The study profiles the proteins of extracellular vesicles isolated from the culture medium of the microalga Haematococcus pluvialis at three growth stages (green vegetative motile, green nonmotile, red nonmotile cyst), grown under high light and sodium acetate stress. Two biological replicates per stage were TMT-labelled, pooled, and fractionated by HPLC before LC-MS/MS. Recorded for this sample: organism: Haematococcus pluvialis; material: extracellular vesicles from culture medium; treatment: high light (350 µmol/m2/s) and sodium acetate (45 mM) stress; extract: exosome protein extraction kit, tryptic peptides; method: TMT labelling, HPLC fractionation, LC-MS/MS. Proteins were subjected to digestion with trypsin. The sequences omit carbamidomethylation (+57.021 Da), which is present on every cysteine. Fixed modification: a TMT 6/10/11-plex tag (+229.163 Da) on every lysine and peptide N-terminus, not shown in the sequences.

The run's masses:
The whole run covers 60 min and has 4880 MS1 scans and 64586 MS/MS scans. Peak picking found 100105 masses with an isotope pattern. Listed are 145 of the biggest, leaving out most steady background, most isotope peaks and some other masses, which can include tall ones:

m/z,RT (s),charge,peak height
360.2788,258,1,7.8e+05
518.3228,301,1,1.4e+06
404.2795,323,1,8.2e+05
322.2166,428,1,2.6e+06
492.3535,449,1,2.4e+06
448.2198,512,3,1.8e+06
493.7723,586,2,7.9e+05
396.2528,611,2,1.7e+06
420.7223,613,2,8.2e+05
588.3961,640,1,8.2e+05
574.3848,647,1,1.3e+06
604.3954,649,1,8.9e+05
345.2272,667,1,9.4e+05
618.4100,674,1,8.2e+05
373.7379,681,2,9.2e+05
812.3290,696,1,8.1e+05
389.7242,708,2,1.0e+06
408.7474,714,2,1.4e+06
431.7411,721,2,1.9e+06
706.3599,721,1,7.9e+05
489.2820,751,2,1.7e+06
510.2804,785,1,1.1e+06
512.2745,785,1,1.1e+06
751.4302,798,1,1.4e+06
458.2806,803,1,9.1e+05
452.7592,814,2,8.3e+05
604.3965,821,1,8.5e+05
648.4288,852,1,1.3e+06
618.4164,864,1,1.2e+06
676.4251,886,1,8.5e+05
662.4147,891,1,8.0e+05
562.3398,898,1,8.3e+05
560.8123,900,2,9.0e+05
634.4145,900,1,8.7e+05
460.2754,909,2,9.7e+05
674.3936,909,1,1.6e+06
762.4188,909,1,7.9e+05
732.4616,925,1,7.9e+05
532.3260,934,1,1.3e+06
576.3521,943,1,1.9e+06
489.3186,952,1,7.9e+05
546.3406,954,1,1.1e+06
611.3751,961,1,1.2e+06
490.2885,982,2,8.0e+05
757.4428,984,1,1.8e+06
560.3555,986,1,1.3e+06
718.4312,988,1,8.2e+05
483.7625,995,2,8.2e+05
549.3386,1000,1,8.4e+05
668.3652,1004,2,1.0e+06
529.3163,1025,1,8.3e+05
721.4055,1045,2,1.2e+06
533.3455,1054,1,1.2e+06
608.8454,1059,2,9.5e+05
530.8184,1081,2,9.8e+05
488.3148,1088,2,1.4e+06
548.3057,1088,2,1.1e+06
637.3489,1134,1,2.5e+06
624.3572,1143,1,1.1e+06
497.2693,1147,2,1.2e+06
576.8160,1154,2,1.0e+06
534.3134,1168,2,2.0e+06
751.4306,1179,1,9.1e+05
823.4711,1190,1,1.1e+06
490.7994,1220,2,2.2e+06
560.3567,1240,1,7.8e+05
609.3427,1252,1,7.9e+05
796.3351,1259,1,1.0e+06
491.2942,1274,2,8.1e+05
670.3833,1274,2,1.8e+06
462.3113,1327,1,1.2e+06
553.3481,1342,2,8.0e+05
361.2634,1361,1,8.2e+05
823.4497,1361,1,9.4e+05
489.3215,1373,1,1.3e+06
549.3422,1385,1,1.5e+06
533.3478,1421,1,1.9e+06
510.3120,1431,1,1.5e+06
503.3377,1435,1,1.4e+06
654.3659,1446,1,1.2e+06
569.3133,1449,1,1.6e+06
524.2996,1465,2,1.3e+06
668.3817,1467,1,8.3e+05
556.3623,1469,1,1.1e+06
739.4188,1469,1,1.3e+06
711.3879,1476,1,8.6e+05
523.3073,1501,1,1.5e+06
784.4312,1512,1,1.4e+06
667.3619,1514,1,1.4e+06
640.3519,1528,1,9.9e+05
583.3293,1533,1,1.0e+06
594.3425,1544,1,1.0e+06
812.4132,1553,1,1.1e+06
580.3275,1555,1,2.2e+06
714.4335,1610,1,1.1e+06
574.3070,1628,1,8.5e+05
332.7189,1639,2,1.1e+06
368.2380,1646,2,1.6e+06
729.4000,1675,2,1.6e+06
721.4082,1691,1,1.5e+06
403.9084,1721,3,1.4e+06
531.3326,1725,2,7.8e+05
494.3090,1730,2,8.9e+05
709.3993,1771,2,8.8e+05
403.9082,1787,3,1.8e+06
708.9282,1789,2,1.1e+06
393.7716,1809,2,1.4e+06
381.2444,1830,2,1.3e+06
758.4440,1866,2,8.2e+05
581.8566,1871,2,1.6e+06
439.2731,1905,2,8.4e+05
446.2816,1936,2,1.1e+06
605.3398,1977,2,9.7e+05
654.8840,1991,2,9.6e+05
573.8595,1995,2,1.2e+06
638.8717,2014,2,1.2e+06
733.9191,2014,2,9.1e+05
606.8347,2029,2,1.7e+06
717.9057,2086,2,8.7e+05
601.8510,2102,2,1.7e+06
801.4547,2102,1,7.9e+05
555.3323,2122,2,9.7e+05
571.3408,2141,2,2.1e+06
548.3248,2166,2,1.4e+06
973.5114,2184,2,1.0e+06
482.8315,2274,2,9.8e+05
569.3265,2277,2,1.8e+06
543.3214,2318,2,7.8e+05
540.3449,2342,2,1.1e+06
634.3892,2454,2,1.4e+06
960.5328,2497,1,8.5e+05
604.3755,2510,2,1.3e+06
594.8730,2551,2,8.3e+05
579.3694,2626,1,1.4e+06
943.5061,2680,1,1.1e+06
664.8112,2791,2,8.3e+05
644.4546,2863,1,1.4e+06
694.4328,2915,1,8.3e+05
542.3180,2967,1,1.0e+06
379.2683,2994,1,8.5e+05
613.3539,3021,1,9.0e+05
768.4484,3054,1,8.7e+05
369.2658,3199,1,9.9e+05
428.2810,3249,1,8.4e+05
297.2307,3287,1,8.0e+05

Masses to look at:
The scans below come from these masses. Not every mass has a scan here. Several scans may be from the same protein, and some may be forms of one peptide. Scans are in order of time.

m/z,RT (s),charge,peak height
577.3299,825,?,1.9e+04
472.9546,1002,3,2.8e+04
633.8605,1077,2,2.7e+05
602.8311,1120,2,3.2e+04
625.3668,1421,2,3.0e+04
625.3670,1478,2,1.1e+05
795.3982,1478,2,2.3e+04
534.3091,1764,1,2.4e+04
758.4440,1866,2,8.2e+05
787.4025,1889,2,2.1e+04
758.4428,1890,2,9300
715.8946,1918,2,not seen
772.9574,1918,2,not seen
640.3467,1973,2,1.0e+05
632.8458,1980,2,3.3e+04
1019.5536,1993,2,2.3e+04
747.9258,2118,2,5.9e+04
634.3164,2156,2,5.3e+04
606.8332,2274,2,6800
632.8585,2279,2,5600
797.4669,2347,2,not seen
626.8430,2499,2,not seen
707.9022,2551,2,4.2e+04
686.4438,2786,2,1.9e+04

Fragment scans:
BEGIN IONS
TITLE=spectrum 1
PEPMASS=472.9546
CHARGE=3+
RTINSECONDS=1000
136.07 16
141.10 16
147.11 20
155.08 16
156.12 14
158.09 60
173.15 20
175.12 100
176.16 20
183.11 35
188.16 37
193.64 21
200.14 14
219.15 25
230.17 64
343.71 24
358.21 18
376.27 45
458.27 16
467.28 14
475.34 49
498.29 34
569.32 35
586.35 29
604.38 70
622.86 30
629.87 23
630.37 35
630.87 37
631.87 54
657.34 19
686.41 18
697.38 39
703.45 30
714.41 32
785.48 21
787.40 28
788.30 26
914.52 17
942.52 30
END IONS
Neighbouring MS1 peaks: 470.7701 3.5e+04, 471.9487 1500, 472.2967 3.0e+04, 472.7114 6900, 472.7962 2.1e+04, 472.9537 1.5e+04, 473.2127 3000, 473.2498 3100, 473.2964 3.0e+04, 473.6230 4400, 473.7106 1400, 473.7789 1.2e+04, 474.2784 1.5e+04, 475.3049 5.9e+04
Top candidate: REAQVEVK (99%)
Protein: Vacuolar ATP synthase subunit E (HaLaN_21015, A0A699ZKX1, Haematococcus lacustris)
Marked peaks: b1^2 = 193.64 | whole tag = 230.17 | y1 = 376.27 | prec-17^3 = 467.28 | y2 = 475.34 | b2-17 = 498.29 | b3-17 = 569.32 | b3 = 586.35 | y3 = 604.38 | a4 = 686.41 | b4-17 = 697.38 | y4 = 703.45 | b4 = 714.41 | a6 = 914.52 | b6 = 942.52

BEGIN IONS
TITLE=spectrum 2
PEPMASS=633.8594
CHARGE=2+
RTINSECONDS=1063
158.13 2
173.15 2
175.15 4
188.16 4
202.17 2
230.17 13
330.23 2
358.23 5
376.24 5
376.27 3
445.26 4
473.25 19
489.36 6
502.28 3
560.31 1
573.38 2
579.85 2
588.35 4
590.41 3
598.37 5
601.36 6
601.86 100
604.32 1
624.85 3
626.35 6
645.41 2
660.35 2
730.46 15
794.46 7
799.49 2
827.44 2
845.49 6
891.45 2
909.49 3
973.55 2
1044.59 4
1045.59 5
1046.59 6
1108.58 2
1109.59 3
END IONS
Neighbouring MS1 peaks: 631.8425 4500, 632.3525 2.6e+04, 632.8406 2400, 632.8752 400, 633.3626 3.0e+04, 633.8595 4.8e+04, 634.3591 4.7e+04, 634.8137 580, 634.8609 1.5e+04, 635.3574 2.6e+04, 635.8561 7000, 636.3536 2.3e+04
Top candidate: QN[Deamidated]GM[Oxidation]TIK (99%)
Protein: Large ribosomal subunit protein uL14c (rpl14, A0A0S2ICW7, Haematococcus lacustris)
Marked peaks: whole tag = 230.17 | a1 = 330.23 | b1 = 358.23 | y1 = 376.27 | a2 = 445.26 | b2 = 473.25 | y2 = 489.36 | a3 = 502.28 | y3-17 = 573.38 | y3 = 590.41 | prec-64^2 = 601.86 | prec-18^2 = 624.85 | y5-64 = 730.46 | y5 = 794.46 | b6-64 = 827.44 | y6-64 = 845.49 | y6 = 909.49

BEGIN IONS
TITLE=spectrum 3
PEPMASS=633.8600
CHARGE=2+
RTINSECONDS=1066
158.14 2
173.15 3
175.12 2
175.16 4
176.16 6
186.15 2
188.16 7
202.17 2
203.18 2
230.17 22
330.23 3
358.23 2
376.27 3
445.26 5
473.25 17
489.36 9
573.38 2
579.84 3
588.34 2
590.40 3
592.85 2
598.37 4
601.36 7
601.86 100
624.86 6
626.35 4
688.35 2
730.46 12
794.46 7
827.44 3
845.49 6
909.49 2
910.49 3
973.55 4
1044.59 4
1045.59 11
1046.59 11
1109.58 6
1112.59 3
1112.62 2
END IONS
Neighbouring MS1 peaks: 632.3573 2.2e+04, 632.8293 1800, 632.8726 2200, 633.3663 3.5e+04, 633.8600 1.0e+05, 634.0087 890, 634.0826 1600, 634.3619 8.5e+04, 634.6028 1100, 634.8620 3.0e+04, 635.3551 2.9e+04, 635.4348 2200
Same precursor as scan 2 and at about the same time. The peaks in common include scan 2's b1, b2, y1, y2, y3, y5 and y6.
Top candidate: QN[Deamidated]GM[Oxidation]TIK (99%)
Protein: Large ribosomal subunit protein uL14c (rpl14, A0A0S2ICW7, Haematococcus lacustris)
Marked peaks: whole tag = 230.17 | a1 = 330.23 | b1 = 358.23 | y1 = 376.27 | a2 = 445.26 | b2 = 473.25 | y2 = 489.36 | y3-17 = 573.38 | y3 = 590.40 | prec-64^2 = 601.86 | prec-18^2 = 624.86 | y5-64 = 730.46 | y5 = 794.46 | b6-64 = 827.44 | y6-64 = 845.49 | y6 = 909.49

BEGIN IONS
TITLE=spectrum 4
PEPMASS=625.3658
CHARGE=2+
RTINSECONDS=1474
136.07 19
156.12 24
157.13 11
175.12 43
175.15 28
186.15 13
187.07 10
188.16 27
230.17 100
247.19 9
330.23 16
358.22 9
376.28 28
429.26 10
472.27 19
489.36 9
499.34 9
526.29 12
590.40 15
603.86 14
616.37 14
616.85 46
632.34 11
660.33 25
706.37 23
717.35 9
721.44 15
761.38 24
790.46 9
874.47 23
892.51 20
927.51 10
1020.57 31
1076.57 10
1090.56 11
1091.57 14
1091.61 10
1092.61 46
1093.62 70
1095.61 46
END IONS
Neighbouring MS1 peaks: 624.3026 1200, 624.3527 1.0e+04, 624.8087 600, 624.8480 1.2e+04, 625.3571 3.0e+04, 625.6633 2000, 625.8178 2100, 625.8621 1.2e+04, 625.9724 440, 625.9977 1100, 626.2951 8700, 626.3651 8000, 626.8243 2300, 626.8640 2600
Compared with scan 2, this peptide measures about 16.99 Da lighter. Recurring here: that scan's b1, y1, y2 and y3. Shifted by that mass: scan 2's y6 to 892.51.
Top candidate: QNGMTIK (99%)
Protein: Large ribosomal subunit protein uL14c (rpl14, A0A0S2ICW7, Haematococcus lacustris)
Marked peaks: whole tag = 230.17 | a1 = 330.23 | b1 = 358.22 | y1 = 376.28 | b2 = 472.27 | y2 = 489.36 | y3 = 590.40 | prec-18^2 = 616.37 | prec-17^2 = 616.85 | a4 = 632.34 | b4 = 660.33 | y4 = 721.44 | b5 = 761.38 | b6 = 874.47 | y6 = 892.51

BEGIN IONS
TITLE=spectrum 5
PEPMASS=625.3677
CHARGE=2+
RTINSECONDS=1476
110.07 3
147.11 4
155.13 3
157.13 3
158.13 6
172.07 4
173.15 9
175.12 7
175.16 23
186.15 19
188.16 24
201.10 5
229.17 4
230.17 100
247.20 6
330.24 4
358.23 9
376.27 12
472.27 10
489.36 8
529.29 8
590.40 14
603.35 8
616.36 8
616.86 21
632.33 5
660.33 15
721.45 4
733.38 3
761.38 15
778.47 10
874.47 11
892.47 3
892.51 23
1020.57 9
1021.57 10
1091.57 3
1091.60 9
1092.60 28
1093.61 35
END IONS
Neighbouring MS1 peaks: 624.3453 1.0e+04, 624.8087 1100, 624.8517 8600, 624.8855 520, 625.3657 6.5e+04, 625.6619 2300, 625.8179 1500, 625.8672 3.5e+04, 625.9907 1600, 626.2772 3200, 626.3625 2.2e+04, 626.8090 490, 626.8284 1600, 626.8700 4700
The same precursor as scan 4 and at about the same time. Recurring here: scan 4's b4, b5, b6, y1, y2, y3, y4 and y6.
Top candidate: QNGMTIK (99%)
Protein: Large ribosomal subunit protein uL14c (rpl14, A0A0S2ICW7, Haematococcus lacustris)
Marked peaks: whole tag = 230.17 | a1 = 330.24 | b1 = 358.23 | y1 = 376.27 | b2 = 472.27 | y2 = 489.36 | b3 = 529.29 | y3 = 590.40 | prec-18^2 = 616.36 | prec-17^2 = 616.86 | a4 = 632.33 | b4 = 660.33 | y4 = 721.45 | a5 = 733.38 | b5 = 761.38 | y5 = 778.47 | b6 = 874.47 | y6 = 892.51

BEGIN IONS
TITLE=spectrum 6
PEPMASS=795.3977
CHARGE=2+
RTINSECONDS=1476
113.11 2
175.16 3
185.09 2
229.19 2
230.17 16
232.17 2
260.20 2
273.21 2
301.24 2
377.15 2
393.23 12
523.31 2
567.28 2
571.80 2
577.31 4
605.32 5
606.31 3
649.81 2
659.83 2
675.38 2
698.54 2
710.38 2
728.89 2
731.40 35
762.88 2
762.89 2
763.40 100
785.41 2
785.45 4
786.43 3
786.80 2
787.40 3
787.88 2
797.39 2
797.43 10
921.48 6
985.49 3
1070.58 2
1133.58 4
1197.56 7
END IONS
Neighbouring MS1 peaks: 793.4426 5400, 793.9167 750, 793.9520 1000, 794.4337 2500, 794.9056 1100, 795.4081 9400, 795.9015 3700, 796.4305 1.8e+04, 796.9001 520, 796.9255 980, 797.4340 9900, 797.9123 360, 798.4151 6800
Top candidate: YPDM[Oxidation]VSEM[Oxidation]K (90%)
Protein: 14-3-3 protein (Q52R84, Haematococcus lacustris)
Marked peaks: whole tag = 230.17 | b1 = 393.23 | y2 = 523.31 | a3 = 577.31 | b3 = 605.32 | prec-64^2 = 763.40 | y6 = 985.49 | y8-64 = 1133.58 | y8 = 1197.56

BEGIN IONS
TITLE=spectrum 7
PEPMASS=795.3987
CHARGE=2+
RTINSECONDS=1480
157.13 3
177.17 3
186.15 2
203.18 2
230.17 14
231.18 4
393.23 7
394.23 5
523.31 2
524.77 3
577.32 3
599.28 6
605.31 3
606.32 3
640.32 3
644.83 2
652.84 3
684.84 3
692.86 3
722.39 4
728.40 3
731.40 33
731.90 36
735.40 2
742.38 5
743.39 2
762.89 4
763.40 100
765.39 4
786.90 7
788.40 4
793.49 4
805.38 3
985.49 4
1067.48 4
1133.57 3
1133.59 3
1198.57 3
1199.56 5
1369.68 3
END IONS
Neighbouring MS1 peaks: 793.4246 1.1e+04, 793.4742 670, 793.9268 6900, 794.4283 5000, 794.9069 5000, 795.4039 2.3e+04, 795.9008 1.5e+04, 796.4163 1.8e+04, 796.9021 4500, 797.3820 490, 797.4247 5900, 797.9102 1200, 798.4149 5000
The same precursor as scan 6 and at about the same time. Shared peaks include that scan's b1, b3, y2 and y6.
Top candidate: YPDM[Oxidation]VSEM[Oxidation]K (90%)
Protein: 14-3-3 protein (Q52R84, Haematococcus lacustris)
Marked peaks: whole tag = 230.17 | b1 = 393.23 | y2 = 523.31 | a3 = 577.32 | y8^2 = 599.28 | b3 = 605.31 | prec-64^2 = 763.40 | prec-17^2 = 786.90 | y6 = 985.49 | b7 = 1067.48 | y8-64 = 1133.57

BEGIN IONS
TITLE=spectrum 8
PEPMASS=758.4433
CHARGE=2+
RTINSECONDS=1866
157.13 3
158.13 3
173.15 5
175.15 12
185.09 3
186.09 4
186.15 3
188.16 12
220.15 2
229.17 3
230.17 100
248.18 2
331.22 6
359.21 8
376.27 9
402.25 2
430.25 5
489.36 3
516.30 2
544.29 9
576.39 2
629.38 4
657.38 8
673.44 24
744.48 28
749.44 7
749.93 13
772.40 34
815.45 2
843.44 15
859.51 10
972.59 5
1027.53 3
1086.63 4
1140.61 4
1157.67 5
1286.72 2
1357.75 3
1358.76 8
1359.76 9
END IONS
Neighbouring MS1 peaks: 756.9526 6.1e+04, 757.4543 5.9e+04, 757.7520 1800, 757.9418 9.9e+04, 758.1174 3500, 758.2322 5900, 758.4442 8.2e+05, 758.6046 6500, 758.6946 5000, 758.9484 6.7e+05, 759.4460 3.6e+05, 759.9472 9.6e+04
Top candidate: EANLDAPSIK (99%)
Protein: 30S ribosomal protein S16, chloroplastic (HaLaN_02753, A0A699YM27, Haematococcus lacustris)
Marked peaks: internal PS = 185.09 | internal AN = 186.09 | whole tag = 230.17 | a1 = 331.22 | b1 = 359.21 | y1 = 376.27 | a2 = 402.25 | b2 = 430.25 | y2 = 489.36 | b3 = 544.29 | y3 = 576.39 | a4 = 629.38 | b4 = 657.38 | y4 = 673.44 | y5 = 744.48 | prec-18^2 = 749.44 | prec-17^2 = 749.93 | b5 = 772.40 | a6 = 815.45 | b6 = 843.44 | y6 = 859.51 | y7 = 972.59 | b8 = 1027.53 | y8 = 1086.63 | b9 = 1140.61 | y9 = 1157.67

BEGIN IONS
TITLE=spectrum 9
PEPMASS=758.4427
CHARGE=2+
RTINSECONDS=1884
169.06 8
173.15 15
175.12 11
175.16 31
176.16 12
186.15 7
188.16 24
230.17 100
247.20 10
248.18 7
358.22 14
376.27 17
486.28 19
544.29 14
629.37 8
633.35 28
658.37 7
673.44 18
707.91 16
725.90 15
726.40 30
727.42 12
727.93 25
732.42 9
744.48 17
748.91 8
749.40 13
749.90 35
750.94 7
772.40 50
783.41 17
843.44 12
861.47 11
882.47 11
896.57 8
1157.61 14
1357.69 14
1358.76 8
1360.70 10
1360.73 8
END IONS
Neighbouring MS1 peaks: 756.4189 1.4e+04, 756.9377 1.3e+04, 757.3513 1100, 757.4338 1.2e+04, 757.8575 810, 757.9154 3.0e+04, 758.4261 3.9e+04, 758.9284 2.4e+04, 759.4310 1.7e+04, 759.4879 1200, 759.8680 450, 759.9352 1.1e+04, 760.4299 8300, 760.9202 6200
The same precursor as scan 8 and at about the same time. Recurring here: that scan's b3, b5, b6, y1, y4 and y5.
Top candidate: EANLDAPSIK (90%)
Protein: 30S ribosomal protein S16, chloroplastic (HaLaN_02753, A0A699YM27, Haematococcus lacustris)
Marked peaks: whole tag = 230.17 | y1 = 376.27 | b3 = 544.29 | y4 = 673.44 | y5 = 744.48 | b5 = 772.40 | b6 = 843.44

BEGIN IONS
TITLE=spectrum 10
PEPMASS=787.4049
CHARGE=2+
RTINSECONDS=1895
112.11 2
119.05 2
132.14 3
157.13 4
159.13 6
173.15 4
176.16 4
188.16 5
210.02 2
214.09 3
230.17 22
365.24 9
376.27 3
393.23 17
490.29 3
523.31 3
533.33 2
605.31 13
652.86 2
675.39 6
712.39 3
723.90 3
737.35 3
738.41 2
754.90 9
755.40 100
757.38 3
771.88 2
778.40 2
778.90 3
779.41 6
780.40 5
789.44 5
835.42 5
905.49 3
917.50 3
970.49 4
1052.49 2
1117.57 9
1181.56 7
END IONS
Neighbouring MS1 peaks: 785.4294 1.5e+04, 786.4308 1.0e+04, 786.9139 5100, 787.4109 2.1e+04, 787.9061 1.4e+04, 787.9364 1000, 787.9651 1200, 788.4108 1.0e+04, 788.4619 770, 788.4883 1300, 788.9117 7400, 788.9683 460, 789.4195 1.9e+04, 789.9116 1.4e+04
Compared with scan 6, the neutral mass is about 15.99 Da lighter. Shared peaks include scan 6's b1, b3 and y2. Shifted by that mass: that scan's y8 to 1181.56.
Top candidate: YPDMVSEM[Oxidation]K (99%)
Protein: 14-3-3 protein (Q52R84, Haematococcus lacustris)
Marked peaks: whole tag = 230.17 | a1 = 365.24 | y1 = 376.27 | b1 = 393.23 | b2 = 490.29 | y2 = 523.31 | b3 = 605.31 | y4-64 = 675.39 | prec-64^2 = 755.40 | prec-18^2 = 778.40 | prec-17^2 = 778.90 | b5 = 835.42 | y6-64 = 905.49 | y8-64 = 1117.57 | y8 = 1181.56

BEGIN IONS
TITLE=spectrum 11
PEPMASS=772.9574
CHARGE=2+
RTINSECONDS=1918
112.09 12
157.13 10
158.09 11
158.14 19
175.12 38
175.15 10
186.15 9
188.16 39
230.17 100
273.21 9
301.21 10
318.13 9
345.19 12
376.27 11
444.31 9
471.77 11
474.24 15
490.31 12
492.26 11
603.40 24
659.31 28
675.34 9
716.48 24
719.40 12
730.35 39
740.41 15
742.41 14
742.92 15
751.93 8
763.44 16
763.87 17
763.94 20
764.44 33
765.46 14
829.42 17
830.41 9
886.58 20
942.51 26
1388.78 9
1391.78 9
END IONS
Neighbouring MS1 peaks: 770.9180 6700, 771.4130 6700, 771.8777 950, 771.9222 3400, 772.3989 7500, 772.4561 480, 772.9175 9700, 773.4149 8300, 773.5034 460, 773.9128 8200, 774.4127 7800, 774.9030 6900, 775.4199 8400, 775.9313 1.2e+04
Top candidate: DENAAVIINK (99%)
Protein: Large ribosomal subunit protein uL14c (rpl14, A0A0S2ICW7, Haematococcus lacustris)
Marked peaks: whole tag = 230.17 | b1 = 345.19 | y1 = 376.27 | b2 = 474.24 | y2 = 490.31 | y3 = 603.40 | b4 = 659.31 | y4 = 716.48 | b5 = 730.35 | prec-18^2 = 763.94 | prec-17^2 = 764.44 | b6 = 829.42 | y6 = 886.58 | b7 = 942.51

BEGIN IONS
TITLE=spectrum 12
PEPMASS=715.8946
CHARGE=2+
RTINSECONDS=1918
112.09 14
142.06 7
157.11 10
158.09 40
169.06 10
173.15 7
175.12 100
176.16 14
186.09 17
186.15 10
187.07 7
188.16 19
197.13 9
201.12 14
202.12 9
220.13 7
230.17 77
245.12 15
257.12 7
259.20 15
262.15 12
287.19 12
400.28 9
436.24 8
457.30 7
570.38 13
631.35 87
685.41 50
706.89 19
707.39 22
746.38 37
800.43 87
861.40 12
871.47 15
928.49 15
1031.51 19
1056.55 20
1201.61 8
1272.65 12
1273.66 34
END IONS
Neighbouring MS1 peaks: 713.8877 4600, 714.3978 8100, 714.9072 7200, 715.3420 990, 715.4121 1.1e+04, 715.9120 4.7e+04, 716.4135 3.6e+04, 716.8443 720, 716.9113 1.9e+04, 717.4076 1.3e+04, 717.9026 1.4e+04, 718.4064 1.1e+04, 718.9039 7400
Top candidate: GLGLDDAGQISR (99%)
Protein: Uncharacterized protein (HaLaN_18185, A0A699ZEB8, Haematococcus lacustris)
Marked peaks: R-17 immonium = 112.09 | y1-18 = 157.11 | y1-17 = 158.09 | y1 = 175.12 | internal GQ = 186.09 | internal DA = 187.07 | internal IS = 201.12 | whole tag = 230.17 | y2-17 = 245.12 | internal AGQ = 257.12 | a1 = 259.20 | y2 = 262.15 | b1 = 287.19 | b2 = 400.28 | b3 = 457.30 | b4 = 570.38 | y6 = 631.35 | b5 = 685.41 | prec-18^2 = 706.89 | prec-17^2 = 707.39 | y7 = 746.38 | b6 = 800.43 | y8 = 861.40 | b7 = 871.47 | b8 = 928.49 | y10 = 1031.51 | b9 = 1056.55

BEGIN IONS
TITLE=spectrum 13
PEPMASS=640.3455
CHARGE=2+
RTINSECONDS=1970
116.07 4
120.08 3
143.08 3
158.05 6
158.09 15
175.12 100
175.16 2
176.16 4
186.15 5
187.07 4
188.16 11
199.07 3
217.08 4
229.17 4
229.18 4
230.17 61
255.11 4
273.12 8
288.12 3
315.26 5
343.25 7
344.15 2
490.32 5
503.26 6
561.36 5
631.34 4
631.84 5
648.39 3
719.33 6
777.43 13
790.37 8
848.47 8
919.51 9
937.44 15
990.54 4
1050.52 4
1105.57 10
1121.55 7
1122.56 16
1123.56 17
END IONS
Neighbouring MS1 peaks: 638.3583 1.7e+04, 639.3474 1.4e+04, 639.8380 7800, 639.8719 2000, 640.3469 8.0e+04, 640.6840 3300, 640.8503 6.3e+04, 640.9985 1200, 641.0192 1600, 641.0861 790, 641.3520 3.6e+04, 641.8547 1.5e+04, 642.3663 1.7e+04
Top candidate: LFASEAAADR (99%)
Protein: Glyco_hydro_85 domain-containing protein (HaLaN_19771, A0A6A0A0N4, Haematococcus lacustris)
Marked peaks: F immonium = 120.08 | internal AA = 143.08 | y1-17 = 158.09 | y1 = 175.12 | internal AD = 187.07 | internal SE-18 = 199.07 | internal SE = 217.08 | whole tag = 230.17 | y2-17 = 273.12 | internal ASE = 288.12 | a1 = 315.26 | b1 = 343.25 | y3-17 = 344.15 | b2 = 490.32 | y5 = 503.26 | b3 = 561.36 | prec-18^2 = 631.34 | prec-18^2 M+1 = 631.84 | b4 = 648.39 | y7 = 719.33 | b5 = 777.43 | y8 = 790.37 | b6 = 848.47 | b7 = 919.51 | y9 = 937.44 | b8 = 990.54 | b9 = 1105.57

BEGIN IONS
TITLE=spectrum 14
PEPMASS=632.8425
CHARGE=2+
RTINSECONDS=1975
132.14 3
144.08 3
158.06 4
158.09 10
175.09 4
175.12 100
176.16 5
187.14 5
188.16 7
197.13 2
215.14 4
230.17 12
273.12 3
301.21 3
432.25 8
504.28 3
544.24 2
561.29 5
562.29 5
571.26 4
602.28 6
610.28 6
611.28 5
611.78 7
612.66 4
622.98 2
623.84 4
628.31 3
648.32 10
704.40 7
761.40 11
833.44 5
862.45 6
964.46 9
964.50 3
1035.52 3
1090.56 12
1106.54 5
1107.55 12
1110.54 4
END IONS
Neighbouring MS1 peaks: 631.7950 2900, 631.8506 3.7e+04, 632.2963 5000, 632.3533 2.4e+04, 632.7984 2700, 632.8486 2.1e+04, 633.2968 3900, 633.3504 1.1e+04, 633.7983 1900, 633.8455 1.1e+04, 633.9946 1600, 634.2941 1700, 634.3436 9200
Top candidate: AMESITLDR (99%)
Protein: argininosuccinate synthase (HaLaN_03290, A0A699YGJ4, Haematococcus lacustris)
Marked peaks: y1-17 = 158.09 | y1 = 175.12 | internal IT-28 = 187.14 | internal IT-18 = 197.13 | internal IT = 215.14 | whole tag = 230.17 | y2-17 = 273.12 | b1 = 301.21 | b2 = 432.25 | y4 = 504.28 | b3 = 561.29 | prec-18^2 = 623.84 | b4 = 648.32 | y6 = 704.40 | b5 = 761.40 | y7 = 833.44 | b6 = 862.45 | y8 = 964.46 | b8 = 1090.56

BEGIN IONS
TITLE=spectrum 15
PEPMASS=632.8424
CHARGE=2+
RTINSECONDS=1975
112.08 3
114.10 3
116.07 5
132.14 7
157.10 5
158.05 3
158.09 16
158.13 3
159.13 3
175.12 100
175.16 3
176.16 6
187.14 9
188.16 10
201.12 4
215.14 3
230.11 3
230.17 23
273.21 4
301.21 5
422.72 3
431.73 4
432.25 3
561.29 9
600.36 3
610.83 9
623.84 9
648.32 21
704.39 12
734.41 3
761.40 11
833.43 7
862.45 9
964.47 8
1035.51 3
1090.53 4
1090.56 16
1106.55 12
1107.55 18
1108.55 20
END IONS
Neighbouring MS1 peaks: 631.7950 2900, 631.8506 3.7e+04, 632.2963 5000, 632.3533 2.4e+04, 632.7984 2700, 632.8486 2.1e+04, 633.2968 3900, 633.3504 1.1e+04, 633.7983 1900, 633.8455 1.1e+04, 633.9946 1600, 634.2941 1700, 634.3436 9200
The same precursor as scan 14 and at about the same time. Shared peaks include scan 14's b4, b5, b6, b8, y1, y6, y7 and y8.
Top candidate: AMESITLDR (99%)
Protein: argininosuccinate synthase (HaLaN_03290, A0A699YGJ4, Haematococcus lacustris)
Marked peaks: y1-17 = 158.09 | y1 = 175.12 | internal IT-28 = 187.14 | internal SI = 201.12 | internal IT = 215.14 | whole tag = 230.17 | a1 = 273.21 | b1 = 301.21 | b2 = 432.25 | b3 = 561.29 | prec-18^2 = 623.84 | b4 = 648.32 | y6 = 704.39 | b5 = 761.40 | y7 = 833.43 | b6 = 862.45 | y8 = 964.47 | b8 = 1090.56

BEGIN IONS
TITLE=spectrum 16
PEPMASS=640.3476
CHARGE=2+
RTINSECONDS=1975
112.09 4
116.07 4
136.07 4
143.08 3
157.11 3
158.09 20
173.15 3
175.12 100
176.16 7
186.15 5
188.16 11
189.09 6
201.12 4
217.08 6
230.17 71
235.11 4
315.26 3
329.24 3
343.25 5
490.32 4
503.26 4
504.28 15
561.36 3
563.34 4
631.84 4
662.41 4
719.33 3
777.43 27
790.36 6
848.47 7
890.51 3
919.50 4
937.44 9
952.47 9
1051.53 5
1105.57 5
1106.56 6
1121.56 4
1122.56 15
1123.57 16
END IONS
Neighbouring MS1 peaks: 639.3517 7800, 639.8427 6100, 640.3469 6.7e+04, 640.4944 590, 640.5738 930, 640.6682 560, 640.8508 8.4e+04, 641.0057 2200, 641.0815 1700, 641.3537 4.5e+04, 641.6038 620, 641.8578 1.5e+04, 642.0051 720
The same precursor as scan 13 and at about the same time. Recurring here: that scan's b6, b7, b9, y1, y5, y7, y8 and y9.
Top candidate: LFASEAAADR (99%)
Protein: Glyco_hydro_85 domain-containing protein (HaLaN_19771, A0A6A0A0N4, Haematococcus lacustris)
Marked peaks: R-17 immonium = 112.09 | internal AA = 143.08 | y1-18 = 157.11 | y1-17 = 158.09 | y1 = 175.12 | internal SE-28 = 189.09 | internal SE = 217.08 | whole tag = 230.17 | a1 = 315.26 | b1 = 343.25 | b2 = 490.32 | y5 = 503.26 | b3 = 561.36 | y7 = 719.33 | b5 = 777.43 | y8 = 790.36 | b6 = 848.47 | b7 = 919.50 | y9 = 937.44 | b9 = 1105.57 | b9 M+1 = 1106.56

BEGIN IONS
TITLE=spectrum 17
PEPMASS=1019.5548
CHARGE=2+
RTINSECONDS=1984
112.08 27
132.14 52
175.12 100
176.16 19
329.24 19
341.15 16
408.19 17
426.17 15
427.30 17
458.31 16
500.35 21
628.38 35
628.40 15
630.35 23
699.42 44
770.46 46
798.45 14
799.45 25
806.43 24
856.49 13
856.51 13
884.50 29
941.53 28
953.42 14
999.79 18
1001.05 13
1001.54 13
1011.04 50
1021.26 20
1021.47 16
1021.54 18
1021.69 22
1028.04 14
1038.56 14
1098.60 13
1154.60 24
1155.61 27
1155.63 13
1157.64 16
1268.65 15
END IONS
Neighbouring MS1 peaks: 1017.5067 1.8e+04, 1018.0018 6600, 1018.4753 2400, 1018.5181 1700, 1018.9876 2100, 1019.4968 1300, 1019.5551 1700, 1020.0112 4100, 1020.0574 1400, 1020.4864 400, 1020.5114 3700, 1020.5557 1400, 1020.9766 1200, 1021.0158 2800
Top candidate: VVAEAANGPTTPAGDAVLR (99%)
Protein: Glutamate dehydrogenase (A0A2K9RG56, Haematococcus lacustris)
Marked peaks: y1 = 175.12 | b1 = 329.24 | y4 = 458.31 | b4 = 628.38 | y6 = 630.35 | b5 = 699.42 | b6 = 770.46 | y8 = 798.45 | a7 = 856.51 | b7 = 884.50 | b8 = 941.53 | prec-17^2 = 1011.04 | b9-17 = 1021.54 | b9 = 1038.56 | y12 = 1154.60 | y12 M+1 = 1155.61 | y13 = 1268.65

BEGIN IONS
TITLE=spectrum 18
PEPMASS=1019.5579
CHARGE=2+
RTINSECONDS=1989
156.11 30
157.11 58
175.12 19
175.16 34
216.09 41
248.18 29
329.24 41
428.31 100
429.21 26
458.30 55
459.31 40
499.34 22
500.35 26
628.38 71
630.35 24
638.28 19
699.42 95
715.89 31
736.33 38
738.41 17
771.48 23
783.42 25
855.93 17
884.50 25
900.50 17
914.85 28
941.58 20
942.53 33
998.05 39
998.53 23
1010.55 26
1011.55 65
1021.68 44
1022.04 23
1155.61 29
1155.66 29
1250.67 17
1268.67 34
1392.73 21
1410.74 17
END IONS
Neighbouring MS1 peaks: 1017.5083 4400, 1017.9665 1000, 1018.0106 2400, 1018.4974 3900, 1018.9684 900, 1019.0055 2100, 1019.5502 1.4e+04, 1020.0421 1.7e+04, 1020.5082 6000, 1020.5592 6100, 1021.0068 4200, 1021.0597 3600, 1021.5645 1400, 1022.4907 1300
The same precursor as scan 17 and at about the same time. Recurring here: scan 17's b1, b4, b5, b7, y4, y6 and y13.
Top candidate: VVAEAANGPTTPAGDAVLR (99%)
Protein: Glutamate dehydrogenase (A0A2K9RG56, Haematococcus lacustris)
Marked peaks: y1-18 = 157.11 | b1 = 329.24 | b2 = 428.31 | y4 = 458.30 | b3 = 499.34 | b4 = 628.38 | y6 = 630.35 | b5 = 699.42 | b7 = 884.50 | prec-18^2 = 1010.55 | y13-18 = 1250.67 | y13 = 1268.67 | y15-18 = 1392.73 | y15 = 1410.74

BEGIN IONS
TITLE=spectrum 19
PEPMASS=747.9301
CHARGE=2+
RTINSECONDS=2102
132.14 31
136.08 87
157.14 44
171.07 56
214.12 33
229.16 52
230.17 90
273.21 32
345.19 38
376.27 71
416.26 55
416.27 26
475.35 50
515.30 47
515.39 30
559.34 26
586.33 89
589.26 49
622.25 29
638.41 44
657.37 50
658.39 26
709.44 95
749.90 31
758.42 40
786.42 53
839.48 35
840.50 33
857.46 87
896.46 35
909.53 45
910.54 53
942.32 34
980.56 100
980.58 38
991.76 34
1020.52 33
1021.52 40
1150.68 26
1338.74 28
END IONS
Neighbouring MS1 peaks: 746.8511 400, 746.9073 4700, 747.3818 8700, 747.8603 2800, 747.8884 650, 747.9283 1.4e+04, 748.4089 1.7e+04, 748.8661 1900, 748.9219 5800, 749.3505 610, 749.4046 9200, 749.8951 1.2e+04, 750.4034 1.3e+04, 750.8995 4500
Top candidate: DVAAAEAYVK (99%)
Protein: DNA-directed DNA polymerase (HaLaN_32477, A0A6A0AK47, Haematococcus lacustris)
Marked peaks: Y immonium = 136.08 | whole tag = 230.17 | b1 = 345.19 | y1 = 376.27 | a2 = 416.27 | y2 = 475.35 | b3 = 515.30 | b4 = 586.33 | y3 = 638.41 | b5 = 657.37 | y4 = 709.44 | a6 = 758.42 | b6 = 786.42 | b7 = 857.46 | y6 = 909.53 | y7 = 980.56 | b8 = 1020.52 | y9 = 1150.68

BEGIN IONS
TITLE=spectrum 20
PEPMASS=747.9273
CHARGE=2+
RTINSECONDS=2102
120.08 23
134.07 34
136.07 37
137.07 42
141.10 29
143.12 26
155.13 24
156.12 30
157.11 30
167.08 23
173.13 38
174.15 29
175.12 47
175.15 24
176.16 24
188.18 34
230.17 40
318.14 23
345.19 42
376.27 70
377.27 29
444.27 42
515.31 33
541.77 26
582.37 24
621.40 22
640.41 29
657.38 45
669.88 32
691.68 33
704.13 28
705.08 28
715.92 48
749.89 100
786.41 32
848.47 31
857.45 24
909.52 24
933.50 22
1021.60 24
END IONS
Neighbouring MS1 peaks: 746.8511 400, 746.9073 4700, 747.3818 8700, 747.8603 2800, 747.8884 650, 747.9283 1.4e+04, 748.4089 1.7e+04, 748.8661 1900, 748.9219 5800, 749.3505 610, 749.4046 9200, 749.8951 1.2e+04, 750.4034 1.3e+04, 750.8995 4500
Same precursor as scan 19 and at about the same time. Shared peaks include scan 19's b1, b3, b5, b6, b7, y1 and y6.
Top candidate: DVAAAEAYVK (99%)
Protein: DNA-directed DNA polymerase (HaLaN_32477, A0A6A0AK47, Haematococcus lacustris)
Marked peaks: Y immonium = 136.07 | whole tag = 230.17 | b1 = 345.19 | y1 = 376.27 | b2 = 444.27 | b3 = 515.31 | b5 = 657.38 | b6 = 786.41 | b7 = 857.45 | y6 = 909.52

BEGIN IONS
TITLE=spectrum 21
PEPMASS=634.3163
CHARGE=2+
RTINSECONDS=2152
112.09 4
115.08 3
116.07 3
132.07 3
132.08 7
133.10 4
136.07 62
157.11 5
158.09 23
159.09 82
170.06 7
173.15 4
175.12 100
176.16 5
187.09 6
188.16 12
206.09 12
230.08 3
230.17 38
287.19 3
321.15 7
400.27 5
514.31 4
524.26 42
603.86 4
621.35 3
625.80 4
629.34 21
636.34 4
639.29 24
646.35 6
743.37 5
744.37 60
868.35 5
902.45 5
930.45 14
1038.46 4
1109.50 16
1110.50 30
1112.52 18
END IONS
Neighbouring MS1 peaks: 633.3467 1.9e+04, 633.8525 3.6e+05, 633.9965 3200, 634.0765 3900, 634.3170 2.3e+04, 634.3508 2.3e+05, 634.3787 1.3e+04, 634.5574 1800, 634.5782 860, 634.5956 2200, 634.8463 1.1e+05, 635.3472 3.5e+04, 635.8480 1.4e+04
Top candidate: GLNDDWYR (99%)
Protein: Calcium-transporting ATPase (HaLaN_13087, A0A699Z4Z3, Haematococcus lacustris)
Marked peaks: R-17 immonium = 112.09 | Y immonium = 136.07 | y1-18 = 157.11 | y1-17 = 158.09 | W immonium = 159.09 | y1 = 175.12 | internal ND = 230.08 | whole tag = 230.17 | b1 = 287.19 | y2-17 = 321.15 | b2 = 400.27 | b3 = 514.31 | y3 = 524.26 | prec-17^2 = 625.80 | b4 = 629.34 | y4 = 639.29 | b5 = 744.37 | y6 = 868.35 | a6 = 902.45 | b6 = 930.45

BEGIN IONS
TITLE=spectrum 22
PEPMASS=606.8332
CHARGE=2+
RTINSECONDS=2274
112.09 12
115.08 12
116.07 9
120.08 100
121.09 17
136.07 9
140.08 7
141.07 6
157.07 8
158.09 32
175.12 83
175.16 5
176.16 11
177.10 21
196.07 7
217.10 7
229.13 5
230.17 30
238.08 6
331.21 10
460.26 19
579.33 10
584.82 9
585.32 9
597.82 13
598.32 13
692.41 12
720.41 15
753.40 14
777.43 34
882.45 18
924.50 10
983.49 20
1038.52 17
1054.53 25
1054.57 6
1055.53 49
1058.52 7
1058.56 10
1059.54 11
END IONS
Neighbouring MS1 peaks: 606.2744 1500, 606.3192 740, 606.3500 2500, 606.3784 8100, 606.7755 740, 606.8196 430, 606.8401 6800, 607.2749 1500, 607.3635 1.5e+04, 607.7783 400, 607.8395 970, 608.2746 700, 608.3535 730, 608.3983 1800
Top candidate: TEFIGFNR (85%)
Protein: CBS domain-containing protein (HaLaN_09637, A0A699ZDW1, Haematococcus lacustris)
Marked peaks: R-17 immonium = 112.09 | F immonium = 120.08 | y1-17 = 158.09 | y1 = 175.12 | b1 = 331.21 | b2 = 460.26 | a3 = 579.33 | prec-18^2 = 597.82 | prec-17^2 = 598.32 | a4 = 692.41 | b4 = 720.41 | y6 = 753.40 | b5 = 777.43 | y7 = 882.45 | b6 = 924.50

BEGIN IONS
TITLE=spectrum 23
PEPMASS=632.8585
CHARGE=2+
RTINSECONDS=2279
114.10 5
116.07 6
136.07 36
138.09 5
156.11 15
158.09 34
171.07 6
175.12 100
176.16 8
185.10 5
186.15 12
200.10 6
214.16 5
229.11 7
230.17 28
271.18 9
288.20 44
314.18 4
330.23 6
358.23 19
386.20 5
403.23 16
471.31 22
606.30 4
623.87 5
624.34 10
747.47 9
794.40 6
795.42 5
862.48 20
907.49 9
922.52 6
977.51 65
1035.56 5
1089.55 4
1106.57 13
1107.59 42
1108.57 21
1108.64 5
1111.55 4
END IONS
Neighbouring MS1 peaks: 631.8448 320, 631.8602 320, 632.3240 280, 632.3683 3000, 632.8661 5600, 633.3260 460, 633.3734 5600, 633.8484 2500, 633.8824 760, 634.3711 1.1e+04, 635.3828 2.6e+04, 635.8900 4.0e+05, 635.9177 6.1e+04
Top candidate: QIYIDDLR (99%)
Protein: argininosuccinate synthase (HaLaN_03290, A0A699YGJ4, Haematococcus lacustris)
Marked peaks: Y immonium = 136.07 | y1-17 = 158.09 | y1 = 175.12 | whole tag = 230.17 | y2-17 = 271.18 | y2 = 288.20 | a1 = 330.23 | b1 = 358.23 | y3-17 = 386.20 | y3 = 403.23 | b2 = 471.31 | prec-17^2 = 624.34 | y6 = 794.40 | b5 = 862.48 | y7 = 907.49 | b6 = 977.51

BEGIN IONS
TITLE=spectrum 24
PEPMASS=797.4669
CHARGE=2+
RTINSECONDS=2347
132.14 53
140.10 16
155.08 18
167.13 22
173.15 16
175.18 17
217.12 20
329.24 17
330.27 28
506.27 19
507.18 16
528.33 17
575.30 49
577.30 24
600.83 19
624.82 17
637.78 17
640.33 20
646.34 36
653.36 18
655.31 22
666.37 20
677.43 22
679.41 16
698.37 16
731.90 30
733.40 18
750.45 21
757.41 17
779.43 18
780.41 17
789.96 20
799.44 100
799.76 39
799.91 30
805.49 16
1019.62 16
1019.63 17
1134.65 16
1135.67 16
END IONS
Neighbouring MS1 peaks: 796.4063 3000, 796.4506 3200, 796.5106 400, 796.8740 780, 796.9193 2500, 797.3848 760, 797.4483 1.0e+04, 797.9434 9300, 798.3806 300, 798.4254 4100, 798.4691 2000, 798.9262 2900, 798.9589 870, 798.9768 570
Top candidate: VMDAVVATTTK (99%)
Protein: Tryptophan-rich sensory protein (HaLaN_29120, A0A6A0AC25, Haematococcus lacustris)
Marked peaks: b1 = 329.24 | b3 = 575.30 | b4 = 646.34 | y4 = 679.41 | y5 = 750.45 | y8 = 1019.63 | y9 = 1134.65

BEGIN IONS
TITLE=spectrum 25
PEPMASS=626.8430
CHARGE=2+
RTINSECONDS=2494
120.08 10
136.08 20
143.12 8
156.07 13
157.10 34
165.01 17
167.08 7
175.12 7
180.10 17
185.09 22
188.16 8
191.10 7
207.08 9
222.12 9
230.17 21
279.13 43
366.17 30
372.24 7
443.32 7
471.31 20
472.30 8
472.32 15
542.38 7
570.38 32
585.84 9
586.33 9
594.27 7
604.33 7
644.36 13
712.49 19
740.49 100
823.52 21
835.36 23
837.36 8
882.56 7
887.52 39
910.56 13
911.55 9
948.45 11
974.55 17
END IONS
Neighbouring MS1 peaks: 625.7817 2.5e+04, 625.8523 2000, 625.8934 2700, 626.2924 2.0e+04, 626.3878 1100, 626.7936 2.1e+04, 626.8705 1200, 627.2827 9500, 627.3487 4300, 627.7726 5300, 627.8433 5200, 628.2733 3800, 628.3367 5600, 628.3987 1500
Top candidate: AAVVGLM[Oxidation]SPY (99%)
Protein: Tryptophan-rich sensory protein (HaLaN_29120, A0A6A0AC25, Haematococcus lacustris)
Marked peaks: Y immonium = 136.08 | internal VG = 157.10 | internal SP-18 = 167.08 | internal SP = 185.09 | whole tag = 230.17 | y2 = 279.13 | y3 = 366.17 | b2 = 372.24 | a3 = 443.32 | b3 = 471.31 | a4 = 542.38 | b4 = 570.38 | a6 = 712.49 | b6 = 740.49 | b7-64 = 823.52 | b7 = 887.52 | b8 = 974.55

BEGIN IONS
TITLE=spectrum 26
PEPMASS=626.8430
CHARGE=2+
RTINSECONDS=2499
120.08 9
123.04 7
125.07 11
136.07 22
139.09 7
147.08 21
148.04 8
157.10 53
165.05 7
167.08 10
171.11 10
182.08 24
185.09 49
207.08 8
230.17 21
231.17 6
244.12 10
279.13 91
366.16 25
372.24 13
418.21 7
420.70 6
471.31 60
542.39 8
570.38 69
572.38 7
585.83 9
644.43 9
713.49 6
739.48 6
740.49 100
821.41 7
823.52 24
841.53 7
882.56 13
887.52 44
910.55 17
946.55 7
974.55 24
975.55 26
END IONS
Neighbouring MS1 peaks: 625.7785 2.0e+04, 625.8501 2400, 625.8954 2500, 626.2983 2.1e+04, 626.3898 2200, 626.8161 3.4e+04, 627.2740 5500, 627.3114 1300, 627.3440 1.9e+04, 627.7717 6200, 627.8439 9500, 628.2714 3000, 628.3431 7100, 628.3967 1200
Same precursor as scan 25 and at about the same time. Shared peaks include scan 25's b2, b3, b4, b6, b7, b8, y2 and y3.
Top candidate: AAVVGLM[Oxidation]SPY (99%)
Protein: Tryptophan-rich sensory protein (HaLaN_29120, A0A6A0AC25, Haematococcus lacustris)
Marked peaks: Y immonium = 136.07 | internal VG = 157.10 | internal SP-18 = 167.08 | internal AV = 171.11 | y1 = 182.08 | internal SP = 185.09 | whole tag = 230.17 | whole tag M+1 = 231.17 | y2 = 279.13 | y3 = 366.16 | b2 = 372.24 | b3 = 471.31 | a4 = 542.39 | b4 = 570.38 | b6 = 740.49 | b7-64 = 823.52 | b7 = 887.52 | b8-64 = 910.55 | a8 = 946.55 | b8 = 974.55 | b8 M+1 = 975.55

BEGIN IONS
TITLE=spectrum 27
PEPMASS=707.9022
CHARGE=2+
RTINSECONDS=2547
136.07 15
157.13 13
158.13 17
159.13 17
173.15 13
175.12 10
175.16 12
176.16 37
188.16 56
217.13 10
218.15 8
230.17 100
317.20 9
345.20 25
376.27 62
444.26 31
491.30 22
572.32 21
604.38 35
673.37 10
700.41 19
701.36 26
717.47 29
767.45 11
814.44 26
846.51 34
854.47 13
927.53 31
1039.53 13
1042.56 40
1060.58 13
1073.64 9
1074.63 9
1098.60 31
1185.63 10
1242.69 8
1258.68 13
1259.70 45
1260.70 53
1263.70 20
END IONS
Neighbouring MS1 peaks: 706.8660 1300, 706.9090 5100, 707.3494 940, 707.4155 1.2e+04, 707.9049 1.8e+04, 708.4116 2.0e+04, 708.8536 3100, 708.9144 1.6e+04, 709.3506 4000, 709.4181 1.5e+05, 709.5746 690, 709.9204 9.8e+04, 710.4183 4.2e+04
Top candidate: SPFSLYDK (98%)
Protein: argininosuccinate synthase (HaLaN_03290, A0A699YGJ4, Haematococcus lacustris)
Marked peaks: Y immonium = 136.07 | whole tag = 230.17 | b1 = 317.20 | y1 = 376.27 | y2 = 491.30 | y4 = 767.45 | y5 = 854.47 | b7 = 1039.53 | y7 = 1098.60

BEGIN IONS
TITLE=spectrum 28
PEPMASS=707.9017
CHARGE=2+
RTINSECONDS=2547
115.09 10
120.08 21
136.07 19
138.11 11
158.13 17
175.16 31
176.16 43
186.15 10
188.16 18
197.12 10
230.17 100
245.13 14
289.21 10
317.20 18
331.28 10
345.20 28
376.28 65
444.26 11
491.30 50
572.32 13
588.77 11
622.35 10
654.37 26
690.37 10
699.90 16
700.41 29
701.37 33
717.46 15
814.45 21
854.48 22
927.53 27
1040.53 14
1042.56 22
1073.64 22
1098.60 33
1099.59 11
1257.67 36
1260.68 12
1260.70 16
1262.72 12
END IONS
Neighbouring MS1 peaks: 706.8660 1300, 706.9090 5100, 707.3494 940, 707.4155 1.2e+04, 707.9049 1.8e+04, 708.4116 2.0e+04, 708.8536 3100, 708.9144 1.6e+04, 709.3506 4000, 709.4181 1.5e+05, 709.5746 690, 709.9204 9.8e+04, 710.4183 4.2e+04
Same precursor as scan 27 and at about the same time. Shared peaks include that scan's b1, y1, y2, y5 and y7.
Top candidate: SPFSLYDK (99%)
Protein: argininosuccinate synthase (HaLaN_03290, A0A699YGJ4, Haematococcus lacustris)
Marked peaks: F immonium = 120.08 | Y immonium = 136.07 | whole tag = 230.17 | a1 = 289.21 | b1 = 317.20 | y1 = 376.28 | y2 = 491.30 | y3 = 654.37 | y5 = 854.48 | y7 = 1098.60

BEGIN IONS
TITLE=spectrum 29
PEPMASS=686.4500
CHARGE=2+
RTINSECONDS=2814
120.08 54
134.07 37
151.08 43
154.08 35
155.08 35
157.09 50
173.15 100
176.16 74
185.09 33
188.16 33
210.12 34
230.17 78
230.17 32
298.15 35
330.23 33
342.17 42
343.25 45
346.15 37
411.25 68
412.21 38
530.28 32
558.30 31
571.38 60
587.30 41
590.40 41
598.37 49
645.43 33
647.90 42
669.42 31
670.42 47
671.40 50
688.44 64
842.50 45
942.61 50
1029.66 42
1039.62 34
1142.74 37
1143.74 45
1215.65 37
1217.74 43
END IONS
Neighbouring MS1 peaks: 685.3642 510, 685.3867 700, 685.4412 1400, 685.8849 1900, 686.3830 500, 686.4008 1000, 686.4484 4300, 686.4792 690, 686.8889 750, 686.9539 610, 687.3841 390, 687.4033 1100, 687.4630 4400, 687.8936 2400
Top candidate: LSPAALLTK (70%)
Protein: argininosuccinate synthase (HaLaN_03290, A0A699YGJ4, Haematococcus lacustris), if the peptide is right
Marked peaks: whole tag = 230.17 | b1 = 343.25 | y3 = 590.40 | b4 = 598.37 | b5 = 669.42 | y7 = 942.61 | y8 = 1029.66

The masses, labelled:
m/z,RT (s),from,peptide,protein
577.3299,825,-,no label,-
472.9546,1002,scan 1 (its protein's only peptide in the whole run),REAQVEVK,Vacuolar ATP synthase subunit E (A0A699ZKX1) (rests on one peptide)
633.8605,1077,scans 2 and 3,QN[Deamidated]GM[Oxidation]TIK,rpl14
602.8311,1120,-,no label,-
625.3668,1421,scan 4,QNGMTIK,rpl14
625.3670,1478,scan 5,QNGMTIK,rpl14
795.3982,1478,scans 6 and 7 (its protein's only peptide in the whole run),YPDM[Oxidation]VSEM[Oxidation]K,14-3-3 protein (Q52R84) (rests on one peptide)
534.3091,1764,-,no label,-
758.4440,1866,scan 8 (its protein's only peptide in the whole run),EANLDAPSIK,"30S ribosomal protein S16, chloroplastic (A0A699YM27) (rests on one peptide)"
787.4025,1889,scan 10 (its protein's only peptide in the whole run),YPDMVSEM[Oxidation]K,14-3-3 protein (Q52R84) (rests on one peptide)
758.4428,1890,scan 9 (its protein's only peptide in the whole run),EANLDAPSIK,"30S ribosomal protein S16, chloroplastic (A0A699YM27) (rests on one peptide)"
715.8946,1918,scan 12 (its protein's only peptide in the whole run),GLGLDDAGQISR,Uncharacterized protein (A0A699ZEB8) (rests on one peptide)
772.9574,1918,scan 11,DENAAVIINK,rpl14
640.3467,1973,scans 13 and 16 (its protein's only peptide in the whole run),LFASEAAADR,Glyco_hydro_85 domain-containing protein (A0A6A0A0N4) (rests on one peptide)
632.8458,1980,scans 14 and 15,AMESITLDR,argininosuccinate synthase (A0A699YGJ4)
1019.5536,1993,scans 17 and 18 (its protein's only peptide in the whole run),VVAEAANGPTTPAGDAVLR,Glutamate dehydrogenase (A0A2K9RG56) (rests on one peptide)
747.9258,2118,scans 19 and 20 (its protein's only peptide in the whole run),DVAAAEAYVK,DNA-directed DNA polymerase (A0A6A0AK47) (rests on one peptide)
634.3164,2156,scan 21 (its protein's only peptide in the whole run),GLNDDWYR,Calcium-transporting ATPase (A0A699Z4Z3) (rests on one peptide)
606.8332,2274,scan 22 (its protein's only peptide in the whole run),TEFIGFNR,CBS domain-containing protein (A0A699ZDW1) (rests on one peptide)
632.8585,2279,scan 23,QIYIDDLR,argininosuccinate synthase (A0A699YGJ4)
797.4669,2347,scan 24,VMDAVVATTTK,Tryptophan-rich sensory protein (A0A6A0AC25)
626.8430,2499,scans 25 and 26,AAVVGLM[Oxidation]SPY,Tryptophan-rich sensory protein (A0A6A0AC25)
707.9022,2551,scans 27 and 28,SPFSLYDK,argininosuccinate synthase (A0A699YGJ4)
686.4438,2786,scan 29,LSPAALLTK (uncertain),"argininosuccinate synthase (A0A699YGJ4), if the peptide is right"

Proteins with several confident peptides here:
- Scans 2, 3, 4, 5 and 11: 2 peptides of Large ribosomal subunit protein uL14c (rpl14, A0A0S2ICW7, Haematococcus lacustris). These scans cover residues 69-75 and 77-86 of its 119 residues.
- Scans 14, 15, 23, 27 and 28: 3 peptides of argininosuccinate synthase (HaLaN_03290, A0A699YGJ4, Haematococcus lacustris). These scans cover residues 95-102, 326-334 and 395-402 of its 473 residues. Scan 29 may belong here too.
- Scans 24, 25 and 26: 2 peptides of Tryptophan-rich sensory protein (HaLaN_29120, A0A6A0AC25, Haematococcus lacustris). These scans cover residues 21-30 and 71-81 of its 90 residues.